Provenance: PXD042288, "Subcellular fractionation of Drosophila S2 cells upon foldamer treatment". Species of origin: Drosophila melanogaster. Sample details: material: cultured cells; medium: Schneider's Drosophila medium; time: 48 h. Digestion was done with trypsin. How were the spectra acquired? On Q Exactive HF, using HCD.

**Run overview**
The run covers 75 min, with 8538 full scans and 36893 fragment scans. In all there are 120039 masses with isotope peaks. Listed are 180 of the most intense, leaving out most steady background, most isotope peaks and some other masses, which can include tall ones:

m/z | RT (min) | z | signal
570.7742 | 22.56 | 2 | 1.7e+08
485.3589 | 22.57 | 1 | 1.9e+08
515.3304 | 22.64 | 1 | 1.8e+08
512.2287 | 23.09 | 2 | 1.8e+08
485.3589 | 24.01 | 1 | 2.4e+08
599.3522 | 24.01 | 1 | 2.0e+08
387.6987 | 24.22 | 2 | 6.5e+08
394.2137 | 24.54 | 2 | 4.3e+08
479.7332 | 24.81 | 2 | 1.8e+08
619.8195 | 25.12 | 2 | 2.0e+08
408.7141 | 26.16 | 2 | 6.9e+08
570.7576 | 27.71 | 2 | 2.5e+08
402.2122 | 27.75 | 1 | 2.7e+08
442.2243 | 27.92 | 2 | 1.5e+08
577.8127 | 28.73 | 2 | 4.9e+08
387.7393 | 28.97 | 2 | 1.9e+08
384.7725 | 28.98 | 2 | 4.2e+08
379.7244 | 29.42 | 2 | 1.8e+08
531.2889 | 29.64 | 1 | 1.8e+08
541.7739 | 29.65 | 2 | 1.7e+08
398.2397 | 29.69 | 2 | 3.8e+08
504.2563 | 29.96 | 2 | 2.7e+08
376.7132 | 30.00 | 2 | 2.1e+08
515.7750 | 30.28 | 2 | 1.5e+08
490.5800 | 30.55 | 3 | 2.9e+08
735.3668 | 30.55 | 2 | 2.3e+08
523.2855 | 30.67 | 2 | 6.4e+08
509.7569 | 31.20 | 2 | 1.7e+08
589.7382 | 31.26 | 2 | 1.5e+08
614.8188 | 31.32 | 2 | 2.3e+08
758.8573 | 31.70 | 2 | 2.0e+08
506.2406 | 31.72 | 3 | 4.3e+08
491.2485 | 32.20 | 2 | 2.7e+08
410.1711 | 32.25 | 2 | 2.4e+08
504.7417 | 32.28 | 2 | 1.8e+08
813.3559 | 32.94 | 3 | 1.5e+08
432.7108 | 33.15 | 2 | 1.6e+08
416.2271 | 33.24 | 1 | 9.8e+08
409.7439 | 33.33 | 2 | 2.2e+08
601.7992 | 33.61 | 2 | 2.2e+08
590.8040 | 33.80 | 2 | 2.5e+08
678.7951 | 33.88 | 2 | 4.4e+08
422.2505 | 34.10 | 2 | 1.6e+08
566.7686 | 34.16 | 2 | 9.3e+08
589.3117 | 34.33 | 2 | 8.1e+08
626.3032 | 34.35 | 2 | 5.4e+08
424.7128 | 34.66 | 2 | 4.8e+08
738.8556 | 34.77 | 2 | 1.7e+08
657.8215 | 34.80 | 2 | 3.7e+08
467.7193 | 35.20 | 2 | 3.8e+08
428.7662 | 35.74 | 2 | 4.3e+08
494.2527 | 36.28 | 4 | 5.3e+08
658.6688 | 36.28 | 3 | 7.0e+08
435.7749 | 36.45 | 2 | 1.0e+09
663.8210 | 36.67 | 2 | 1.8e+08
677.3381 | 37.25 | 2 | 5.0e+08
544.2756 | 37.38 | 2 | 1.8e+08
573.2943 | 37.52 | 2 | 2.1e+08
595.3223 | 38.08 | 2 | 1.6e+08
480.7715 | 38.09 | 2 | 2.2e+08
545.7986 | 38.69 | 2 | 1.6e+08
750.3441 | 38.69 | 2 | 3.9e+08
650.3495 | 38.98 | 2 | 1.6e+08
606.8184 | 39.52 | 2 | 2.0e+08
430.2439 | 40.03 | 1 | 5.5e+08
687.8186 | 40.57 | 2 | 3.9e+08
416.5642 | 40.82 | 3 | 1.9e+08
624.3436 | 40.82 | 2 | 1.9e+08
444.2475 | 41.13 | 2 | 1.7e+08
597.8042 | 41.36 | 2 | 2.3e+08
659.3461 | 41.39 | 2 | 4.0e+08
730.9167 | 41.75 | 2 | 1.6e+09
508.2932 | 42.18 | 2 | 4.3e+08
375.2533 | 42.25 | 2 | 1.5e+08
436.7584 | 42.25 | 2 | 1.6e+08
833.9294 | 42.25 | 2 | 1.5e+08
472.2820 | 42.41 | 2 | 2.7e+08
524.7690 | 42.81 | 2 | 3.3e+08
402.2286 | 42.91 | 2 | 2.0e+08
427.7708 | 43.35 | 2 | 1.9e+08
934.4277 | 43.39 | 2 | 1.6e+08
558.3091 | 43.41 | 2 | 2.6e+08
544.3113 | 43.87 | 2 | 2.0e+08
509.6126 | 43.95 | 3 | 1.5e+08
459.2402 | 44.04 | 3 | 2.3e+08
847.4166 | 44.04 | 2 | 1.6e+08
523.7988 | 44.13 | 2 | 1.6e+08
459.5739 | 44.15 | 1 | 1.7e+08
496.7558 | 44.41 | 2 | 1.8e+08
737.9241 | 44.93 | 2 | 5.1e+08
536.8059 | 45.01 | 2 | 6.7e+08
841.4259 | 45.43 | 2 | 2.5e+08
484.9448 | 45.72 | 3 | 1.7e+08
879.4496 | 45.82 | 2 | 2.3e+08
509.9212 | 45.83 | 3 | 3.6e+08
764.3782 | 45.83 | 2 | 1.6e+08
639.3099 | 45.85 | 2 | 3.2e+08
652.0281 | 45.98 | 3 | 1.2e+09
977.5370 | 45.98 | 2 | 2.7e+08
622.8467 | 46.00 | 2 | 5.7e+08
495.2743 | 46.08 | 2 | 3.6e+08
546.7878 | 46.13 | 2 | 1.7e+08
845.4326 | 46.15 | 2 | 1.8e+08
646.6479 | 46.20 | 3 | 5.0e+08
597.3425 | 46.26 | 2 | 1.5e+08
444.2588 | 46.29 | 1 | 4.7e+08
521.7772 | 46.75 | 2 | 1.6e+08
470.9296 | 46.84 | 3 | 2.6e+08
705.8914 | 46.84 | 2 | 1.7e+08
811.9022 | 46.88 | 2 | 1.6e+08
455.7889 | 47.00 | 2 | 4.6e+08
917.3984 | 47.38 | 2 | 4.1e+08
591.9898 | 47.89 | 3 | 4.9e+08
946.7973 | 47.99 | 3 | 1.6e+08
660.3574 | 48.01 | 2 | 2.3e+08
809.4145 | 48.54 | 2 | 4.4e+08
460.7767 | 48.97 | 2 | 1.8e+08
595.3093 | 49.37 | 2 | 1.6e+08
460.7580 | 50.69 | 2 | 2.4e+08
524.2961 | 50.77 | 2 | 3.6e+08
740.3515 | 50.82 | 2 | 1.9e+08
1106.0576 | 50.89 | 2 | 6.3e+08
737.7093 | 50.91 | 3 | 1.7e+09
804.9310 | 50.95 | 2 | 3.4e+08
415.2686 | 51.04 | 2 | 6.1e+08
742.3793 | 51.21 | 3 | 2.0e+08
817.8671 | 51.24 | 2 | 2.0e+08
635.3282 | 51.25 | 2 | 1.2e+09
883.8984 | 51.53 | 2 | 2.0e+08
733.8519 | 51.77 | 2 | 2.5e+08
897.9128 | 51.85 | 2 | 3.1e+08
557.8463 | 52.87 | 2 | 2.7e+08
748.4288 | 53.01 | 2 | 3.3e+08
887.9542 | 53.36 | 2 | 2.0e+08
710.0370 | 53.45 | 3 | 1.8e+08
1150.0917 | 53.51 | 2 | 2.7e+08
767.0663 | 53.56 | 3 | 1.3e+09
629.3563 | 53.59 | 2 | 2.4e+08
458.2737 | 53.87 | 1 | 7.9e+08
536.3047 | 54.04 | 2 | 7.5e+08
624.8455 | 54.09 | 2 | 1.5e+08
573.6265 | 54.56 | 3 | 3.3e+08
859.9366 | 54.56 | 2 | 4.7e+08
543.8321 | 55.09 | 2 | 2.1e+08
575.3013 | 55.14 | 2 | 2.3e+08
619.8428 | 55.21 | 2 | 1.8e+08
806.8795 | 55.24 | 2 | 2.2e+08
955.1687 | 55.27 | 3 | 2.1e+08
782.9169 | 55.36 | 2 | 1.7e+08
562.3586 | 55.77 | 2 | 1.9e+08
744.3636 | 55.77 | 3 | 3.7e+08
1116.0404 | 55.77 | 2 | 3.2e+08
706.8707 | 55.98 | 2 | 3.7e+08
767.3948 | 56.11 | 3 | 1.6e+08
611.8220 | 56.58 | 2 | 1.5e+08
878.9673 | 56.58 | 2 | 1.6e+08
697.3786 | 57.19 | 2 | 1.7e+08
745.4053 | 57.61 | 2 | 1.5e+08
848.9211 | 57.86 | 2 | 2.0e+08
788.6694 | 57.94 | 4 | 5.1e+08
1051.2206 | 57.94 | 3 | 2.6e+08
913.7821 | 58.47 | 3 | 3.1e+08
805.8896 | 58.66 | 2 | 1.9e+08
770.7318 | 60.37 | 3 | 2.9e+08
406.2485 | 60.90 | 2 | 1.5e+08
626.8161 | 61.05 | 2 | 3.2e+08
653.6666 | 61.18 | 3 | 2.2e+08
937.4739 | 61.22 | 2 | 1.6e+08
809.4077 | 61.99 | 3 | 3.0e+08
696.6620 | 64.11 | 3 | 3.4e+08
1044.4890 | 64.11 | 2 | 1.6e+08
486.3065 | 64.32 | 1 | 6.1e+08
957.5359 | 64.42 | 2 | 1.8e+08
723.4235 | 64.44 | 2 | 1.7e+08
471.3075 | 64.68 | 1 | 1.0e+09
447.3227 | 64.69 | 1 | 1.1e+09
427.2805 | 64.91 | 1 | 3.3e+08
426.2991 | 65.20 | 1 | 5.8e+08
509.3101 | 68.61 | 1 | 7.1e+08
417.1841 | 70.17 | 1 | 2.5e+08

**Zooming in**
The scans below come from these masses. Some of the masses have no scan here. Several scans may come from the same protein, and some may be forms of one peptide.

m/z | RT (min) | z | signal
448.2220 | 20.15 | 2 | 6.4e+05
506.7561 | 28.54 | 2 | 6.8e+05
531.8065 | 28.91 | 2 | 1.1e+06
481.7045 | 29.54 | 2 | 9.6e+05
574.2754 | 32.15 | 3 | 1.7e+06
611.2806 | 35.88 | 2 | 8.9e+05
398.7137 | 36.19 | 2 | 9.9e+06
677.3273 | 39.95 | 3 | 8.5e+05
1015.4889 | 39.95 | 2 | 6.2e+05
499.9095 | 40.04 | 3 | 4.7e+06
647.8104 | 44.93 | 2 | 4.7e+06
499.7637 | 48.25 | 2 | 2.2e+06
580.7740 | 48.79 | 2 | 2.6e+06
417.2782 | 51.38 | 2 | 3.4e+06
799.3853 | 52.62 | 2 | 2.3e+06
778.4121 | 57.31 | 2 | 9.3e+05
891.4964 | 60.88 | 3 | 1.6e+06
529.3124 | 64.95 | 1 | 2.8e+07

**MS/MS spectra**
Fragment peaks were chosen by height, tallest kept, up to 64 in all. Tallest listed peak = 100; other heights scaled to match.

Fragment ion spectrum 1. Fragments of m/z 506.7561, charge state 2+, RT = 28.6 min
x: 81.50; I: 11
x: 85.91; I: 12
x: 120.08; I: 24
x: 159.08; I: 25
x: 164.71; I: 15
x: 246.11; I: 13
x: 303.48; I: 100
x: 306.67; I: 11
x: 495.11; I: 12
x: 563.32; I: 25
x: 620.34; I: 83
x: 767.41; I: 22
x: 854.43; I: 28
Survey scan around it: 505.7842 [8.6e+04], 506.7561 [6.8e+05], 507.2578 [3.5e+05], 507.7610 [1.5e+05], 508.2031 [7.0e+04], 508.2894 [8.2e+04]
Suggested sequence: TGSFGSTTVR
Confidence: 0.90
Interpreted peaks: 120.08 (immonium F) | 159.08 (b2) | 246.11 (b3) | 563.32 (y5) | 620.34 (y6) | 767.41 (y7) | 854.43 (y8)

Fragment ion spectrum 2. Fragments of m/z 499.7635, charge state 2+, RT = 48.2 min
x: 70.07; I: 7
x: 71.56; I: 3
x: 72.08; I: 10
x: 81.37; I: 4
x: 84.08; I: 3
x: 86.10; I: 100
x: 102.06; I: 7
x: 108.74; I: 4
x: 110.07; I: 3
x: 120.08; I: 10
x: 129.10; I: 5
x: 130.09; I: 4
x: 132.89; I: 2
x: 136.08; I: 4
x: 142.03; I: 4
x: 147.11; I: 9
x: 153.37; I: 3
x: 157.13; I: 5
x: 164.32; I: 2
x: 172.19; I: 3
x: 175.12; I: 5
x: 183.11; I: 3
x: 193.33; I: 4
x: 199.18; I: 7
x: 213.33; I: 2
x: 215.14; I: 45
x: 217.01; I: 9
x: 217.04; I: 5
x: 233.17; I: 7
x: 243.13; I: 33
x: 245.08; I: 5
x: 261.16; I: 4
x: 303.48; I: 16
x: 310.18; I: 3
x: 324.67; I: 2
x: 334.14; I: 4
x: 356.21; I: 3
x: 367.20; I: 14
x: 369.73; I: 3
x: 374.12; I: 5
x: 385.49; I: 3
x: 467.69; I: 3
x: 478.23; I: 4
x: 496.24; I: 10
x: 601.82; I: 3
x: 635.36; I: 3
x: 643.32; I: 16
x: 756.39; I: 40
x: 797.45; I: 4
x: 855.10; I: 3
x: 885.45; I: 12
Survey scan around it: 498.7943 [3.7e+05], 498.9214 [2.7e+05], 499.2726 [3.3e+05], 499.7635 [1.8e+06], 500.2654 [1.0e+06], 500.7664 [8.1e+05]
Suggested sequence: LELFEGYK
Confidence: 0.99
Interpreted peaks: 84.08 (immonium K-NH3) | 86.10 (immonium L/I) | 102.06 (immonium E) | 120.08 (immonium F) | 129.10 (y1-H2O) | 130.09 (y1-NH3) | 136.08 (immonium Y) | 147.11 (y1) | 215.14 (a2) | 233.17 (internal LF-CO) | 243.13 (b2) | 261.16 (internal LF) | 310.18 (y2) | 334.14 (internal FEG) | 356.21 (b3) | 367.20 (y3) | 478.23 (y4-H2O) | 496.24 (y4) | 643.32 (y5) | 756.39 (y6) | 885.45 (y7)

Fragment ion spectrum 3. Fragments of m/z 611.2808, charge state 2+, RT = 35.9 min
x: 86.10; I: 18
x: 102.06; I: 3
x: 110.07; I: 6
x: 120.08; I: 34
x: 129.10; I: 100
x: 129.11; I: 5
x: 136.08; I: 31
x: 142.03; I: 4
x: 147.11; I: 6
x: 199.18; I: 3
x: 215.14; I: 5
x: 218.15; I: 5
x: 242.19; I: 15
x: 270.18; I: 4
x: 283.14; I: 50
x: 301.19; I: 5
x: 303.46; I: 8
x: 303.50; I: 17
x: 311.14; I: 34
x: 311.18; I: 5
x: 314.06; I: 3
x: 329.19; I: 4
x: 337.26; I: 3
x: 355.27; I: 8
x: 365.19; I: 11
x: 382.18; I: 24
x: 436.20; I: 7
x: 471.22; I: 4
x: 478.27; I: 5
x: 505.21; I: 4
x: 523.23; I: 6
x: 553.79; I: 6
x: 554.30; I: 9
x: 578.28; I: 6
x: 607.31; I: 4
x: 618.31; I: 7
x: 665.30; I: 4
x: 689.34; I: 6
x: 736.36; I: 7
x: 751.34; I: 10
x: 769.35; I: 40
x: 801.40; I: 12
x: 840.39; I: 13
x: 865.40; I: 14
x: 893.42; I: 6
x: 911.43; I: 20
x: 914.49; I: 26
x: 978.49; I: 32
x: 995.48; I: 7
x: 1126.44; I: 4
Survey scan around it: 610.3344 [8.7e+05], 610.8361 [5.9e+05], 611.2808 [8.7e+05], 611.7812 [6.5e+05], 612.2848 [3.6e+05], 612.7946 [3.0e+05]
Suggested sequence: FYAAPNSHSID
Confidence: 0.70
Interpreted peaks: 86.10 (immonium L/I) | 110.07 (immonium H) | 120.08 (immonium F) | 136.08 (immonium Y) | 283.14 (a2) | 311.14 (b2) | 382.18 (b3) | 436.20 (b8-NH3++) | 471.22 (y4) | 523.23 (internal PNSHS) | 751.34 (b7) | 769.35 (y7) | 840.39 (y8) | 911.43 (y9)

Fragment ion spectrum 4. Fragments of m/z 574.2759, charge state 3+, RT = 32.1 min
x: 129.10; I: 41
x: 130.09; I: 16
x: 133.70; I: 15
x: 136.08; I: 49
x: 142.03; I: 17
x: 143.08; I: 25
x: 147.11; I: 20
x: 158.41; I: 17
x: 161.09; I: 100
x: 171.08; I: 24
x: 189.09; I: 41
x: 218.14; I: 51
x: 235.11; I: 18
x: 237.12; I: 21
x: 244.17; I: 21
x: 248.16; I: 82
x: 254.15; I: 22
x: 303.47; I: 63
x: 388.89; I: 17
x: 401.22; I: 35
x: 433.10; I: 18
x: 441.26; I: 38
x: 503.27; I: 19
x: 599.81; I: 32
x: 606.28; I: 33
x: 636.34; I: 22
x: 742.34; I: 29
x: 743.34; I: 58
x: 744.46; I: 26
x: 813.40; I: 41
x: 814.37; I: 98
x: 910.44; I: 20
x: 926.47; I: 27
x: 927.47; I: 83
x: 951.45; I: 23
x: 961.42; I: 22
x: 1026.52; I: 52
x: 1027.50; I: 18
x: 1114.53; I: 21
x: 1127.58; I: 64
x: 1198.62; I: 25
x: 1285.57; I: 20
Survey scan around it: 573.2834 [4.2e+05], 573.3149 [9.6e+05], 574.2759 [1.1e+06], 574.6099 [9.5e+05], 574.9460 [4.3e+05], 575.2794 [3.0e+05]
Suggested sequence: unknown

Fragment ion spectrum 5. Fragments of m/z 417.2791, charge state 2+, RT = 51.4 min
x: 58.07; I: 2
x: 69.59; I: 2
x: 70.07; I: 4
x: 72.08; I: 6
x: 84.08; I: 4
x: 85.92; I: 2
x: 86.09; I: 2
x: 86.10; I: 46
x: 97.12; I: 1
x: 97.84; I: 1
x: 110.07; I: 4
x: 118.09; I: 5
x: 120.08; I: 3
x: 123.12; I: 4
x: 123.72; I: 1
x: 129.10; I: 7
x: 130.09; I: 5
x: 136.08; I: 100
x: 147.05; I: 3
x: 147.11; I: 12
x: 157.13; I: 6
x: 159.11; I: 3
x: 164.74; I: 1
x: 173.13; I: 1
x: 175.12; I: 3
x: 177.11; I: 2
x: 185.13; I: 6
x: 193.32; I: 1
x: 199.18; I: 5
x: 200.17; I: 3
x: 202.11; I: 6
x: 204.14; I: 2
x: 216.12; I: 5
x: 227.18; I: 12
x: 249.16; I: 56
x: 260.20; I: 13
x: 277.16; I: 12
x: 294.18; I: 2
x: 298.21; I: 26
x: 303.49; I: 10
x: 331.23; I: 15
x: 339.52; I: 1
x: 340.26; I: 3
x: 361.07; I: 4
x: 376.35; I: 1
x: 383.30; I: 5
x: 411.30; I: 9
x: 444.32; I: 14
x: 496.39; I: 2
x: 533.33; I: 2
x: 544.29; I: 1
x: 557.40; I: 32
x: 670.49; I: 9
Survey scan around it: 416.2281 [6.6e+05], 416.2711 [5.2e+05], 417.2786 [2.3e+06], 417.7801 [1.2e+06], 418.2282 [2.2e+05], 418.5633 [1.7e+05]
Suggested sequence: YLLLAIK
Confidence: 0.99
Interpreted peaks: 84.08 (immonium K-NH3) | 86.10 (immonium L/I) | 129.10 (y1-H2O) | 130.09 (y1-NH3) | 136.08 (immonium Y) | 147.11 (y1) | 157.13 (internal LA-CO) | 185.13 (internal LA) | 199.18 (internal LL-CO) | 227.18 (internal LL) | 249.16 (a2) | 260.20 (y2) | 277.16 (b2) | 298.21 (internal LLA) | 331.23 (y3) | 340.26 (internal LLL) | 411.30 (internal LLLA) | 444.32 (y4) | 557.40 (y5) | 670.49 (y6)

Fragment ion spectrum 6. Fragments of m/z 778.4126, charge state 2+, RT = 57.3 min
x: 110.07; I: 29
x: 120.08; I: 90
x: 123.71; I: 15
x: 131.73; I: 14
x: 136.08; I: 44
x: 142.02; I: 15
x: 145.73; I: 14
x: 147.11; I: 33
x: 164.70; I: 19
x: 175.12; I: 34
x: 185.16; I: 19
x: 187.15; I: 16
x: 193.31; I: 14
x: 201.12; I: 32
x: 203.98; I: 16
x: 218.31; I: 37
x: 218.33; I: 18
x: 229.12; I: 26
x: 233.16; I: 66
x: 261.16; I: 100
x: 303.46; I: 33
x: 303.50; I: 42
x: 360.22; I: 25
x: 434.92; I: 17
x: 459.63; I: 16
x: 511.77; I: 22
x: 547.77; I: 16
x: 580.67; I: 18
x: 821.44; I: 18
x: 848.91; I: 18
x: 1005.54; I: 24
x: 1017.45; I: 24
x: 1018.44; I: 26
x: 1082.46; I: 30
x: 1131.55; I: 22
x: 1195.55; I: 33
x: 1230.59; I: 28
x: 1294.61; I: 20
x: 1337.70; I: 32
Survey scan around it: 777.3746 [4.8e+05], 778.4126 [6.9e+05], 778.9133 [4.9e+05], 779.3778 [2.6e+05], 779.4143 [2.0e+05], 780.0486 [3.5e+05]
Suggested sequence: none found

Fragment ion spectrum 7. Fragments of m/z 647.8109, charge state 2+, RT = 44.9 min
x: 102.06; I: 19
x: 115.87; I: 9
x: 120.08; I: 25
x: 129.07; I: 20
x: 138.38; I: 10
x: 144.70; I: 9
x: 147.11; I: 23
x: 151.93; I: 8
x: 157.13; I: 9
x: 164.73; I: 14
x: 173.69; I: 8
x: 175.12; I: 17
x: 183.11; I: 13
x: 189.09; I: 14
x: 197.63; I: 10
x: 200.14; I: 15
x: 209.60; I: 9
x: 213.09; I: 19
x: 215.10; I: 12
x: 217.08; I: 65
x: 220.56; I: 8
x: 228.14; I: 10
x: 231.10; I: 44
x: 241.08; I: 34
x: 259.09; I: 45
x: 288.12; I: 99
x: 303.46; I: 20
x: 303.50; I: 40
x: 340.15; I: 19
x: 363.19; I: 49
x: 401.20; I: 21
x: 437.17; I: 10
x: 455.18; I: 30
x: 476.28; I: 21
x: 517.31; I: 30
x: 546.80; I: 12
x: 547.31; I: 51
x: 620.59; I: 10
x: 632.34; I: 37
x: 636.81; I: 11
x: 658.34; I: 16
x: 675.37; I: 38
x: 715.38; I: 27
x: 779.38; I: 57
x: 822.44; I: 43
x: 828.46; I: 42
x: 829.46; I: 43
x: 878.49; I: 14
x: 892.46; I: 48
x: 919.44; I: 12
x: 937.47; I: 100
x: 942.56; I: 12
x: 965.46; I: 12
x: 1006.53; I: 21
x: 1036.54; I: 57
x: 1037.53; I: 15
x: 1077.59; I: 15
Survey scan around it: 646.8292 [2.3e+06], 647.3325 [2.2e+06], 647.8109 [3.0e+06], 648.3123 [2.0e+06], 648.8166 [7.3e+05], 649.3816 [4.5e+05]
Suggested sequence: EEVDFQALSEK
Confidence: 0.99
Interpreted peaks: 102.06 (a1) | 120.08 (immonium F) | 147.11 (y1) | 215.10 (internal VD) | 231.10 (a2) | 241.08 (b2-H2O) | 259.09 (b2) | 340.15 (b3-H2O) | 363.19 (y3) | 455.18 (b4-H2O) | 476.28 (y4) | 547.31 (y5) | 658.34 (y6-NH3) | 675.37 (y6) | 822.44 (y7) | 919.44 (y8-H2O) | 937.47 (y8) | 1036.54 (y9)
Another precursor seems to contribute: TDALLM[+15.9949]DTLQR (2+, m/z 646.83): 175.12 (y1) | 217.08 (b2) | 288.12 (b3) | 401.20 (b4) | 517.31 (y4) | 632.34 (y5) | 779.38 (y6) | 892.46 (y7)

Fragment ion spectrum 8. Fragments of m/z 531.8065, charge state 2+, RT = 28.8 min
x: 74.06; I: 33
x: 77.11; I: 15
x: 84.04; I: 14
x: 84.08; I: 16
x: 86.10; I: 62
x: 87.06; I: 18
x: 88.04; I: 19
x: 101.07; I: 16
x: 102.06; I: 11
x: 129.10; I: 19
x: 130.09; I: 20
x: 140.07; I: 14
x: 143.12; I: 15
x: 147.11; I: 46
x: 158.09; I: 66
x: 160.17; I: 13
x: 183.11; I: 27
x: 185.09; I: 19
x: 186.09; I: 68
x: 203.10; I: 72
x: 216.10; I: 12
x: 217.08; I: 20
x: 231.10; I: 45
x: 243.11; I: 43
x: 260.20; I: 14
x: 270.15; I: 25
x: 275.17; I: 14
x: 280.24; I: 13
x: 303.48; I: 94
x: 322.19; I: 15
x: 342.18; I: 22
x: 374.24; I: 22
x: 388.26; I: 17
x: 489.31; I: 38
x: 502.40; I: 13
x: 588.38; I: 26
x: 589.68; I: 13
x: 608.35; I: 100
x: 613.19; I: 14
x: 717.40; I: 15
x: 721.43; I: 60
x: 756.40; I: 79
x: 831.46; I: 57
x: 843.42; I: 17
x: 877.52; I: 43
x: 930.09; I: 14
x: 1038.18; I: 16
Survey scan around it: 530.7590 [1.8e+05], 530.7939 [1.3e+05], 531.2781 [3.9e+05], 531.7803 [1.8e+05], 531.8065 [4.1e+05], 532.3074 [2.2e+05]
Suggested sequence: NAGVLPHVQK
Confidence: 0.99
Interpreted peaks: 84.04 (immonium Q-NH3) | 84.08 (immonium K-NH3) | 86.10 (immonium L/I) | 87.06 (a1) | 101.07 (immonium Q) | 129.10 (y1-H2O) | 130.09 (y1-NH3) | 147.11 (y1) | 158.09 (a2) | 186.09 (b2) | 243.11 (b3) | 275.17 (y2) | 342.18 (b4) | 374.24 (y3) | 608.35 (y5) | 721.43 (y6) | 877.52 (y8)

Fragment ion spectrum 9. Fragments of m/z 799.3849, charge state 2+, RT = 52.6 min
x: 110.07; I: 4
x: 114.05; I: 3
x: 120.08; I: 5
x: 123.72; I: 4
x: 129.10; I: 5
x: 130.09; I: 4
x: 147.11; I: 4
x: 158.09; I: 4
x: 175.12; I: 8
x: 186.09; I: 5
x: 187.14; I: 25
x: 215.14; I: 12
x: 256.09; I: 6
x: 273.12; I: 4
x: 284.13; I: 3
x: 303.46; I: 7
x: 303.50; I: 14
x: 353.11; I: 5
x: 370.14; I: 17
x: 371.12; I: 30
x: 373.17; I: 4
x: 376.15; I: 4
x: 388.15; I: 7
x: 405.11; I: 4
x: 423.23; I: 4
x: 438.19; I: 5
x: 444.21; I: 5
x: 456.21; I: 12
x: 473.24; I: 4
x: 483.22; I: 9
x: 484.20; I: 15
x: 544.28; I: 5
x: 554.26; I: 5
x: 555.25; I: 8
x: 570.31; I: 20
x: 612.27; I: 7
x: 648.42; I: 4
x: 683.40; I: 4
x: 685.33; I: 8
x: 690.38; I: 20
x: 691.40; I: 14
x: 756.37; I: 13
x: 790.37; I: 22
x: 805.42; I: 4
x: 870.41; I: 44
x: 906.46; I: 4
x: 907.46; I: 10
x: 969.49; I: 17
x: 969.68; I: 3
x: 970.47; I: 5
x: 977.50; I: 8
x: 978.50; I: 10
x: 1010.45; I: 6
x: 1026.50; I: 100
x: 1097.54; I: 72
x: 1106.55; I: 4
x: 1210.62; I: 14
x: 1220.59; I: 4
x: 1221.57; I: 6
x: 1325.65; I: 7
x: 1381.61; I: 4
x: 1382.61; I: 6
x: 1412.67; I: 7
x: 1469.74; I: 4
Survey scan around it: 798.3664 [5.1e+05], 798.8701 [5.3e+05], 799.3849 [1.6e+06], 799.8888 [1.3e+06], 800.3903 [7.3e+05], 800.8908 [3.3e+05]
Suggested sequence: QGSDLAGVNADFTFR
Confidence: 0.99
Interpreted peaks: 120.08 (immonium F) | 158.09 (a2) | 175.12 (y1) | 186.09 (b2) | 256.09 (b3-NH3) | 273.12 (b3) | 370.14 (b4-H2O) | 371.12 (b4-NH3) | 373.17 (internal GSDL) | 388.15 (b4) | 423.23 (y3) | 483.22 (b5-H2O) | 484.20 (b5-NH3) | 554.26 (b6-H2O) | 555.25 (b6-NH3) | 570.31 (y4) | 612.27 (b7-NH3) | 685.33 (y5) | 756.37 (y6) | 790.37 (precursor-H2O++) | 870.41 (y7) | 969.49 (y8) | 1010.45 (b11-H2O) | 1026.50 (y9) | 1097.54 (y10) | 1210.62 (y11) | 1325.65 (y12) | 1412.67 (y13)

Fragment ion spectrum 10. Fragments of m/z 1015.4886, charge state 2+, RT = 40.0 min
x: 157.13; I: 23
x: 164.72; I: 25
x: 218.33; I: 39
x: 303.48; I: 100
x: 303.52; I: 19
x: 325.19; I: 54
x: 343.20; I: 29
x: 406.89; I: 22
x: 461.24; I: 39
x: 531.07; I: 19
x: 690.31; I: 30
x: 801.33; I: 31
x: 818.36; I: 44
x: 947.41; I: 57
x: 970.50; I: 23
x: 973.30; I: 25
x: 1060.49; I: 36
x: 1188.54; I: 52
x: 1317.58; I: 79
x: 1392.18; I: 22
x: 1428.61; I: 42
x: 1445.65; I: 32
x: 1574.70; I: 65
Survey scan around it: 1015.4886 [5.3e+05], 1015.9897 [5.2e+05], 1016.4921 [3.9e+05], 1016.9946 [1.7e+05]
Suggested sequence: AIGTLEQEQLEQNDGQEK
Confidence: 0.99
Interpreted peaks: 157.13 (a2) | 325.19 (b4-H2O) | 343.20 (b4) | 461.24 (y4) | 690.31 (y6) | 801.33 (y7-NH3) | 818.36 (y7) | 947.41 (y8) | 970.50 (b9) | 1060.49 (y9) | 1188.54 (y10) | 1317.58 (y11) | 1428.61 (y12-NH3) | 1445.65 (y12) | 1574.70 (y13)

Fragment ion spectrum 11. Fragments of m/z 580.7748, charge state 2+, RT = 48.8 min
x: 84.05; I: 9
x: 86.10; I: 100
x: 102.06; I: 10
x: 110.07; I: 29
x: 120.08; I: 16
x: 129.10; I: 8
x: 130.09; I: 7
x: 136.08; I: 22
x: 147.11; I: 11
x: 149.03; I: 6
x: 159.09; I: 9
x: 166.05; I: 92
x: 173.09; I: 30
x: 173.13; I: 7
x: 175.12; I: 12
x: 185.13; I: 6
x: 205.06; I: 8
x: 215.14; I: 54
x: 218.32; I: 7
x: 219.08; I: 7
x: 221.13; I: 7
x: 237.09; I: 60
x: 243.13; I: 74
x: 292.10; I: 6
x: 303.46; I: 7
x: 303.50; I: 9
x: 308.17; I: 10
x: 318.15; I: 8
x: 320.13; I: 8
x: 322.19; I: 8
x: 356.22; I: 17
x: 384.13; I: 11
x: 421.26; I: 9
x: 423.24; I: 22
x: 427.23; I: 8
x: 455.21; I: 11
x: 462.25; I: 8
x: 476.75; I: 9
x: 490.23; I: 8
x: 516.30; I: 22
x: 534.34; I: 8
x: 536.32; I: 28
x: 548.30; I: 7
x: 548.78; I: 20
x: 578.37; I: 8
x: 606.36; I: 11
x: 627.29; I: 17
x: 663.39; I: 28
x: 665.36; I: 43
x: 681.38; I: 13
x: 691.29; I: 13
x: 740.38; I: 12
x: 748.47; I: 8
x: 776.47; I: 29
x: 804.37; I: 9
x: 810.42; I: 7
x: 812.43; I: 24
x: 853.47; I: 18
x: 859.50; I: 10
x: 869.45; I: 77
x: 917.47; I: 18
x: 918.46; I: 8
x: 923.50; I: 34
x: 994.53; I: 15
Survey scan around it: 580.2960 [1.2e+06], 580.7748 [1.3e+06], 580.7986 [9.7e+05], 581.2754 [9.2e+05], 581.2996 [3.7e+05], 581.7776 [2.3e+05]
Suggested sequence: SGM[+15.9949]GFELTFR
Confidence: 0.99
Interpreted peaks: 84.05 (immonium E-H2O) | 86.10 (immonium L/I) | 102.06 (immonium E) | 120.08 (immonium F) | 175.12 (y1) | 292.10 (b3) | 322.19 (y2) | 423.24 (y3) | 536.32 (y4) | 548.78 (precursor-CH4SO++) | 665.36 (y5) | 812.43 (y6) | 869.45 (y7)

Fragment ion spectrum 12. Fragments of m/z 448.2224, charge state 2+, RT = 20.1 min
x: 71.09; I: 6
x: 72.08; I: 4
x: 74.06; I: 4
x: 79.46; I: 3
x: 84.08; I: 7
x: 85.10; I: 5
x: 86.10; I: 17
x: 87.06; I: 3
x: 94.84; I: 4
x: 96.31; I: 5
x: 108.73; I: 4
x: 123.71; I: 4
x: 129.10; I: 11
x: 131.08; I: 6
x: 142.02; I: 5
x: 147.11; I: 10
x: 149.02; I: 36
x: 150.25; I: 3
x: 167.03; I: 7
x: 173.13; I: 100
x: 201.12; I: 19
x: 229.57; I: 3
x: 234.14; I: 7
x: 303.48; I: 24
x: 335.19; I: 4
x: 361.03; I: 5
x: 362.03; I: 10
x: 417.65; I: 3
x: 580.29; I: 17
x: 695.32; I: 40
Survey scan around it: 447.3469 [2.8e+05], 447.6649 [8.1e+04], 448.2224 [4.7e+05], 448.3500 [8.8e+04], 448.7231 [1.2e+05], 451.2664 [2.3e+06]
Suggested sequence: SLDGSTTSK
Confidence: 0.99
Interpreted peaks: 74.06 (immonium T) | 84.08 (immonium K-NH3) | 86.10 (immonium L/I) | 129.10 (y1-H2O) | 147.11 (y1) | 173.13 (a2) | 201.12 (b2) | 234.14 (y2) | 335.19 (y3) | 580.29 (y6) | 695.32 (y7)

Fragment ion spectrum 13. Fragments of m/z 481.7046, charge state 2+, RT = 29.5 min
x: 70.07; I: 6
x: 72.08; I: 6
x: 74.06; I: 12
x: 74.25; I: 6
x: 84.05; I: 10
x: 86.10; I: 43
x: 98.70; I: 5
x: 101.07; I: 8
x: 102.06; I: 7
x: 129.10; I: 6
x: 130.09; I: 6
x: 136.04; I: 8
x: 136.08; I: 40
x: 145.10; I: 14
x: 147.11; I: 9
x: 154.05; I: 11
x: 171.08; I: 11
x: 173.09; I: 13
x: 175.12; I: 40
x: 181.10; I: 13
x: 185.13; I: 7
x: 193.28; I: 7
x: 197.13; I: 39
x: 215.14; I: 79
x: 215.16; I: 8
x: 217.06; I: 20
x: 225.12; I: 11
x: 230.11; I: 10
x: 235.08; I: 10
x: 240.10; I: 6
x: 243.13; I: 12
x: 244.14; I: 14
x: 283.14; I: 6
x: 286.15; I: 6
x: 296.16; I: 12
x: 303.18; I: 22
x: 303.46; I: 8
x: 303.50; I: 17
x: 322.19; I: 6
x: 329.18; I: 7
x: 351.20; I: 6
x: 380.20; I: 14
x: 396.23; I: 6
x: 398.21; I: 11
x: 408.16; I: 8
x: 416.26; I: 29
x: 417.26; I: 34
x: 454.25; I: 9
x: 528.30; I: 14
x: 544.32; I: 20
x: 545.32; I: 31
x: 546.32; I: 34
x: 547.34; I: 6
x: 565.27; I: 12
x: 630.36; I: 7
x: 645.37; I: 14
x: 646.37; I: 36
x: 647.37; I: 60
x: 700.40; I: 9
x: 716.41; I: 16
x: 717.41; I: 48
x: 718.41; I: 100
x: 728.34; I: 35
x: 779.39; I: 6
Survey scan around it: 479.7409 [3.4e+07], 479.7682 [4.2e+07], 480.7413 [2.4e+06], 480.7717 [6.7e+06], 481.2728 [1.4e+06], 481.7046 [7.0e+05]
Suggested sequence: SM[+15.9949]YNEFR
Confidence: 0.90
Interpreted peaks: 84.05 (immonium E-H2O) | 102.06 (immonium E) | 136.08 (immonium Y) | 171.08 (b2-CH4SO) | 175.12 (y1) | 217.06 (b2-H2O) | 235.08 (b2) | 283.14 (y4++) | 322.19 (y2) | 565.27 (y4) | 728.34 (y5)

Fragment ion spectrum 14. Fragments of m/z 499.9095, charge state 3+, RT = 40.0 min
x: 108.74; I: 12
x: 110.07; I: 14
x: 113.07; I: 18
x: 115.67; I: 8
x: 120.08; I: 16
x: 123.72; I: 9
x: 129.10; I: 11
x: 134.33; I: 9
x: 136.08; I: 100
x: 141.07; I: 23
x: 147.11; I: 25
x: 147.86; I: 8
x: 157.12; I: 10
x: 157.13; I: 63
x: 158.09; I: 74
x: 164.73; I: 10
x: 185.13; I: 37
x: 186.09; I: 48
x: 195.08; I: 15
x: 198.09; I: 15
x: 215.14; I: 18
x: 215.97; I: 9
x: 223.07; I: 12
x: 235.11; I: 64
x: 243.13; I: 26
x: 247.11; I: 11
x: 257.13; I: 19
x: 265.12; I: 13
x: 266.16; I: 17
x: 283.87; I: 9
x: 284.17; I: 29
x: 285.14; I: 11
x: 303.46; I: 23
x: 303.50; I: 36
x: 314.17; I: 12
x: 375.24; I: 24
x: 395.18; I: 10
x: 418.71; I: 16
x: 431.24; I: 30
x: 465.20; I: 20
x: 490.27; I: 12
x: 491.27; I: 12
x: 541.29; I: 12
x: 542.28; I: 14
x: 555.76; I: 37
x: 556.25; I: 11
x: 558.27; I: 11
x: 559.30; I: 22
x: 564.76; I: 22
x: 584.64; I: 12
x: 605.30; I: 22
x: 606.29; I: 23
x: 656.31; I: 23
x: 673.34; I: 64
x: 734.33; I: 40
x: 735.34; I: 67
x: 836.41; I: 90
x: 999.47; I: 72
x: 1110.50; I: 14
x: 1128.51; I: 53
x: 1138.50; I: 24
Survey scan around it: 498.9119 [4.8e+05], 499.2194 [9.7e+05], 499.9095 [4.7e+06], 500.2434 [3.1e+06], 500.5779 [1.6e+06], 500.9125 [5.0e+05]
Suggested sequence: NAALEYYNQFHK
Confidence: 0.99
Interpreted peaks: 110.07 (immonium H) | 120.08 (immonium F) | 129.10 (y1-H2O) | 136.08 (immonium Y) | 147.11 (y1) | 157.13 (internal AL-CO) | 158.09 (a2) | 185.13 (internal AL) | 186.09 (b2) | 215.14 (internal LE-CO) | 243.13 (internal LE) | 257.13 (b3) | 284.17 (y2) | 285.14 (internal FH) | 314.17 (internal ALE) | 418.71 (y6++) | 431.24 (y3) | 541.29 (y4-H2O) | 542.28 (y4-NH3) | 555.76 (y8-H2O++) | 556.25 (y8-NH3++) | 559.30 (y4) | 564.76 (y8++) | 656.31 (y5-NH3) | 673.34 (y5) | 836.41 (y6) | 999.47 (y7) | 1110.50 (y8-H2O) | 1128.51 (y8)

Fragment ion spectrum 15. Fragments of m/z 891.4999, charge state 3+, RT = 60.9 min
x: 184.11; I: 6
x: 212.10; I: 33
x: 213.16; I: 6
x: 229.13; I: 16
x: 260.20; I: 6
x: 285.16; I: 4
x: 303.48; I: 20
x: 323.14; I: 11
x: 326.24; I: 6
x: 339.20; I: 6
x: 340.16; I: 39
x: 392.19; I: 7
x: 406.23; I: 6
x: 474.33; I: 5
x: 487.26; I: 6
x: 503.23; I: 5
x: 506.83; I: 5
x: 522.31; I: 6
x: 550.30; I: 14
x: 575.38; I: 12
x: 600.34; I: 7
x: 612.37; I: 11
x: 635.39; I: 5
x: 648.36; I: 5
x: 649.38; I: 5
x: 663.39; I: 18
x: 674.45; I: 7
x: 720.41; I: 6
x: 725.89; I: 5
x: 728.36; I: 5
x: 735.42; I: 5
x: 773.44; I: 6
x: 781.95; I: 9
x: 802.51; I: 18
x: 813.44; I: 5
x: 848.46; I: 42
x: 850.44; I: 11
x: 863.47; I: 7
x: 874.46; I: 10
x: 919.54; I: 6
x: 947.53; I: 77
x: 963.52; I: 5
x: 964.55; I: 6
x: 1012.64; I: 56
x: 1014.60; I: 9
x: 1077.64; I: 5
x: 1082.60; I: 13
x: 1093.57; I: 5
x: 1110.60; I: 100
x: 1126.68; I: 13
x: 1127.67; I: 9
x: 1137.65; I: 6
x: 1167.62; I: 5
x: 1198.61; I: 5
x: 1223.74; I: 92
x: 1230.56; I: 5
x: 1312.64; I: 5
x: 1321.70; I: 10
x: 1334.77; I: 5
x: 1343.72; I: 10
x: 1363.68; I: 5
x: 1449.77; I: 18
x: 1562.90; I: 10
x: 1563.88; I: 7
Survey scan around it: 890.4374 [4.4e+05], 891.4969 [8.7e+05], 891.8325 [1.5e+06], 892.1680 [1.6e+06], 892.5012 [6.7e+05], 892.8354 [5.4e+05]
Suggested sequence: AIIDHLGQVYPNQPNPLQVTTLLK
Confidence: 0.99
Interpreted peaks: 184.11 (internal PN-CO) | 212.10 (internal PN) | 260.20 (y2) | 285.16 (internal GQV) | 339.20 (internal PLQ) | 340.16 (internal PNQ) | 474.33 (y4) | 503.23 (internal YPNQ) | 506.83 (y9++) | 522.31 (a5) | 550.30 (b5) | 575.38 (y5) | 612.37 (y11++) | 635.39 (a6) | 663.39 (b6) | 674.45 (y6) | 720.41 (b7) | 773.44 (y14-NH3++) | 781.95 (y14++) | 802.51 (y7) | 848.46 (b8) | 863.47 (y15++) | 919.54 (a9) | 947.53 (b9) | 1012.64 (y9) | 1082.60 (a10) | 1093.57 (b10-NH3) | 1110.60 (b10) | 1126.68 (y10) | 1223.74 (y11) | 1321.70 (b12) | 1334.77 (y12-NH3) | 1449.77 (b13) | 1562.90 (y14)

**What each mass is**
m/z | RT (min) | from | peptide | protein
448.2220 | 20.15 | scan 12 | SLDGSTTSK | Su(fu)
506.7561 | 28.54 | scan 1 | TGSFGSTTVR | larp
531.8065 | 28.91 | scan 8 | NAGVLPHVQK | Tmem214
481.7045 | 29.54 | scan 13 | SM[+15.9949]YNEFR | larp
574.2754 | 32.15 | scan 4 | unlabelled | -
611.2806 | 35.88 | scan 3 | FYAAPNSHSID (uncertain) | larp, if the peptide is right
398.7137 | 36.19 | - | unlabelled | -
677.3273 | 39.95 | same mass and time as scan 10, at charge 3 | AIGTLEQEQLEQNDGQEK | larp
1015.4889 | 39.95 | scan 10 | AIGTLEQEQLEQNDGQEK | larp
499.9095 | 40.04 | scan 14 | NAALEYYNQFHK | Tmem214
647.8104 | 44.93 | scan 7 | EEVDFQALSEK | Su(fu)
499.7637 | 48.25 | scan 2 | LELFEGYK | larp
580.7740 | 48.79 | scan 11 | SGM[+15.9949]GFELTFR | Su(fu)
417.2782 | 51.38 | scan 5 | YLLLAIK | Su(fu)
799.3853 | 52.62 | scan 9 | QGSDLAGVNADFTFR | Su(fu)
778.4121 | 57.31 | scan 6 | unlabelled | -
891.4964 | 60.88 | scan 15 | AIIDHLGQVYPNQPNPLQVTTLLK | Su(fu)
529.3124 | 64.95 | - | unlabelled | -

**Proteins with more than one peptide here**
- Scans 1, 2, 10 and 13: 4 peptides of La-related protein 1 (larp, Q9VAW5). These scans cover residues 793-800, 825-842, 1387-1393 and 1573-1582 of its 1673 residues. Scan 3 may belong here too.
- Scans 5, 7, 9, 11, 12 and 15: 6 peptides of Suppressor of fused homolog (Su(fu), Q9VG38). These scans cover residues 20-43, 98-107, 161-169, 258-272, 282-292 and 357-363 of its 468 residues.
- Scans 8 and 14: 2 peptides of AT01533p (Tmem214, Q9VKM7). These scans cover residues 528-537 and 657-668 of its 677 residues.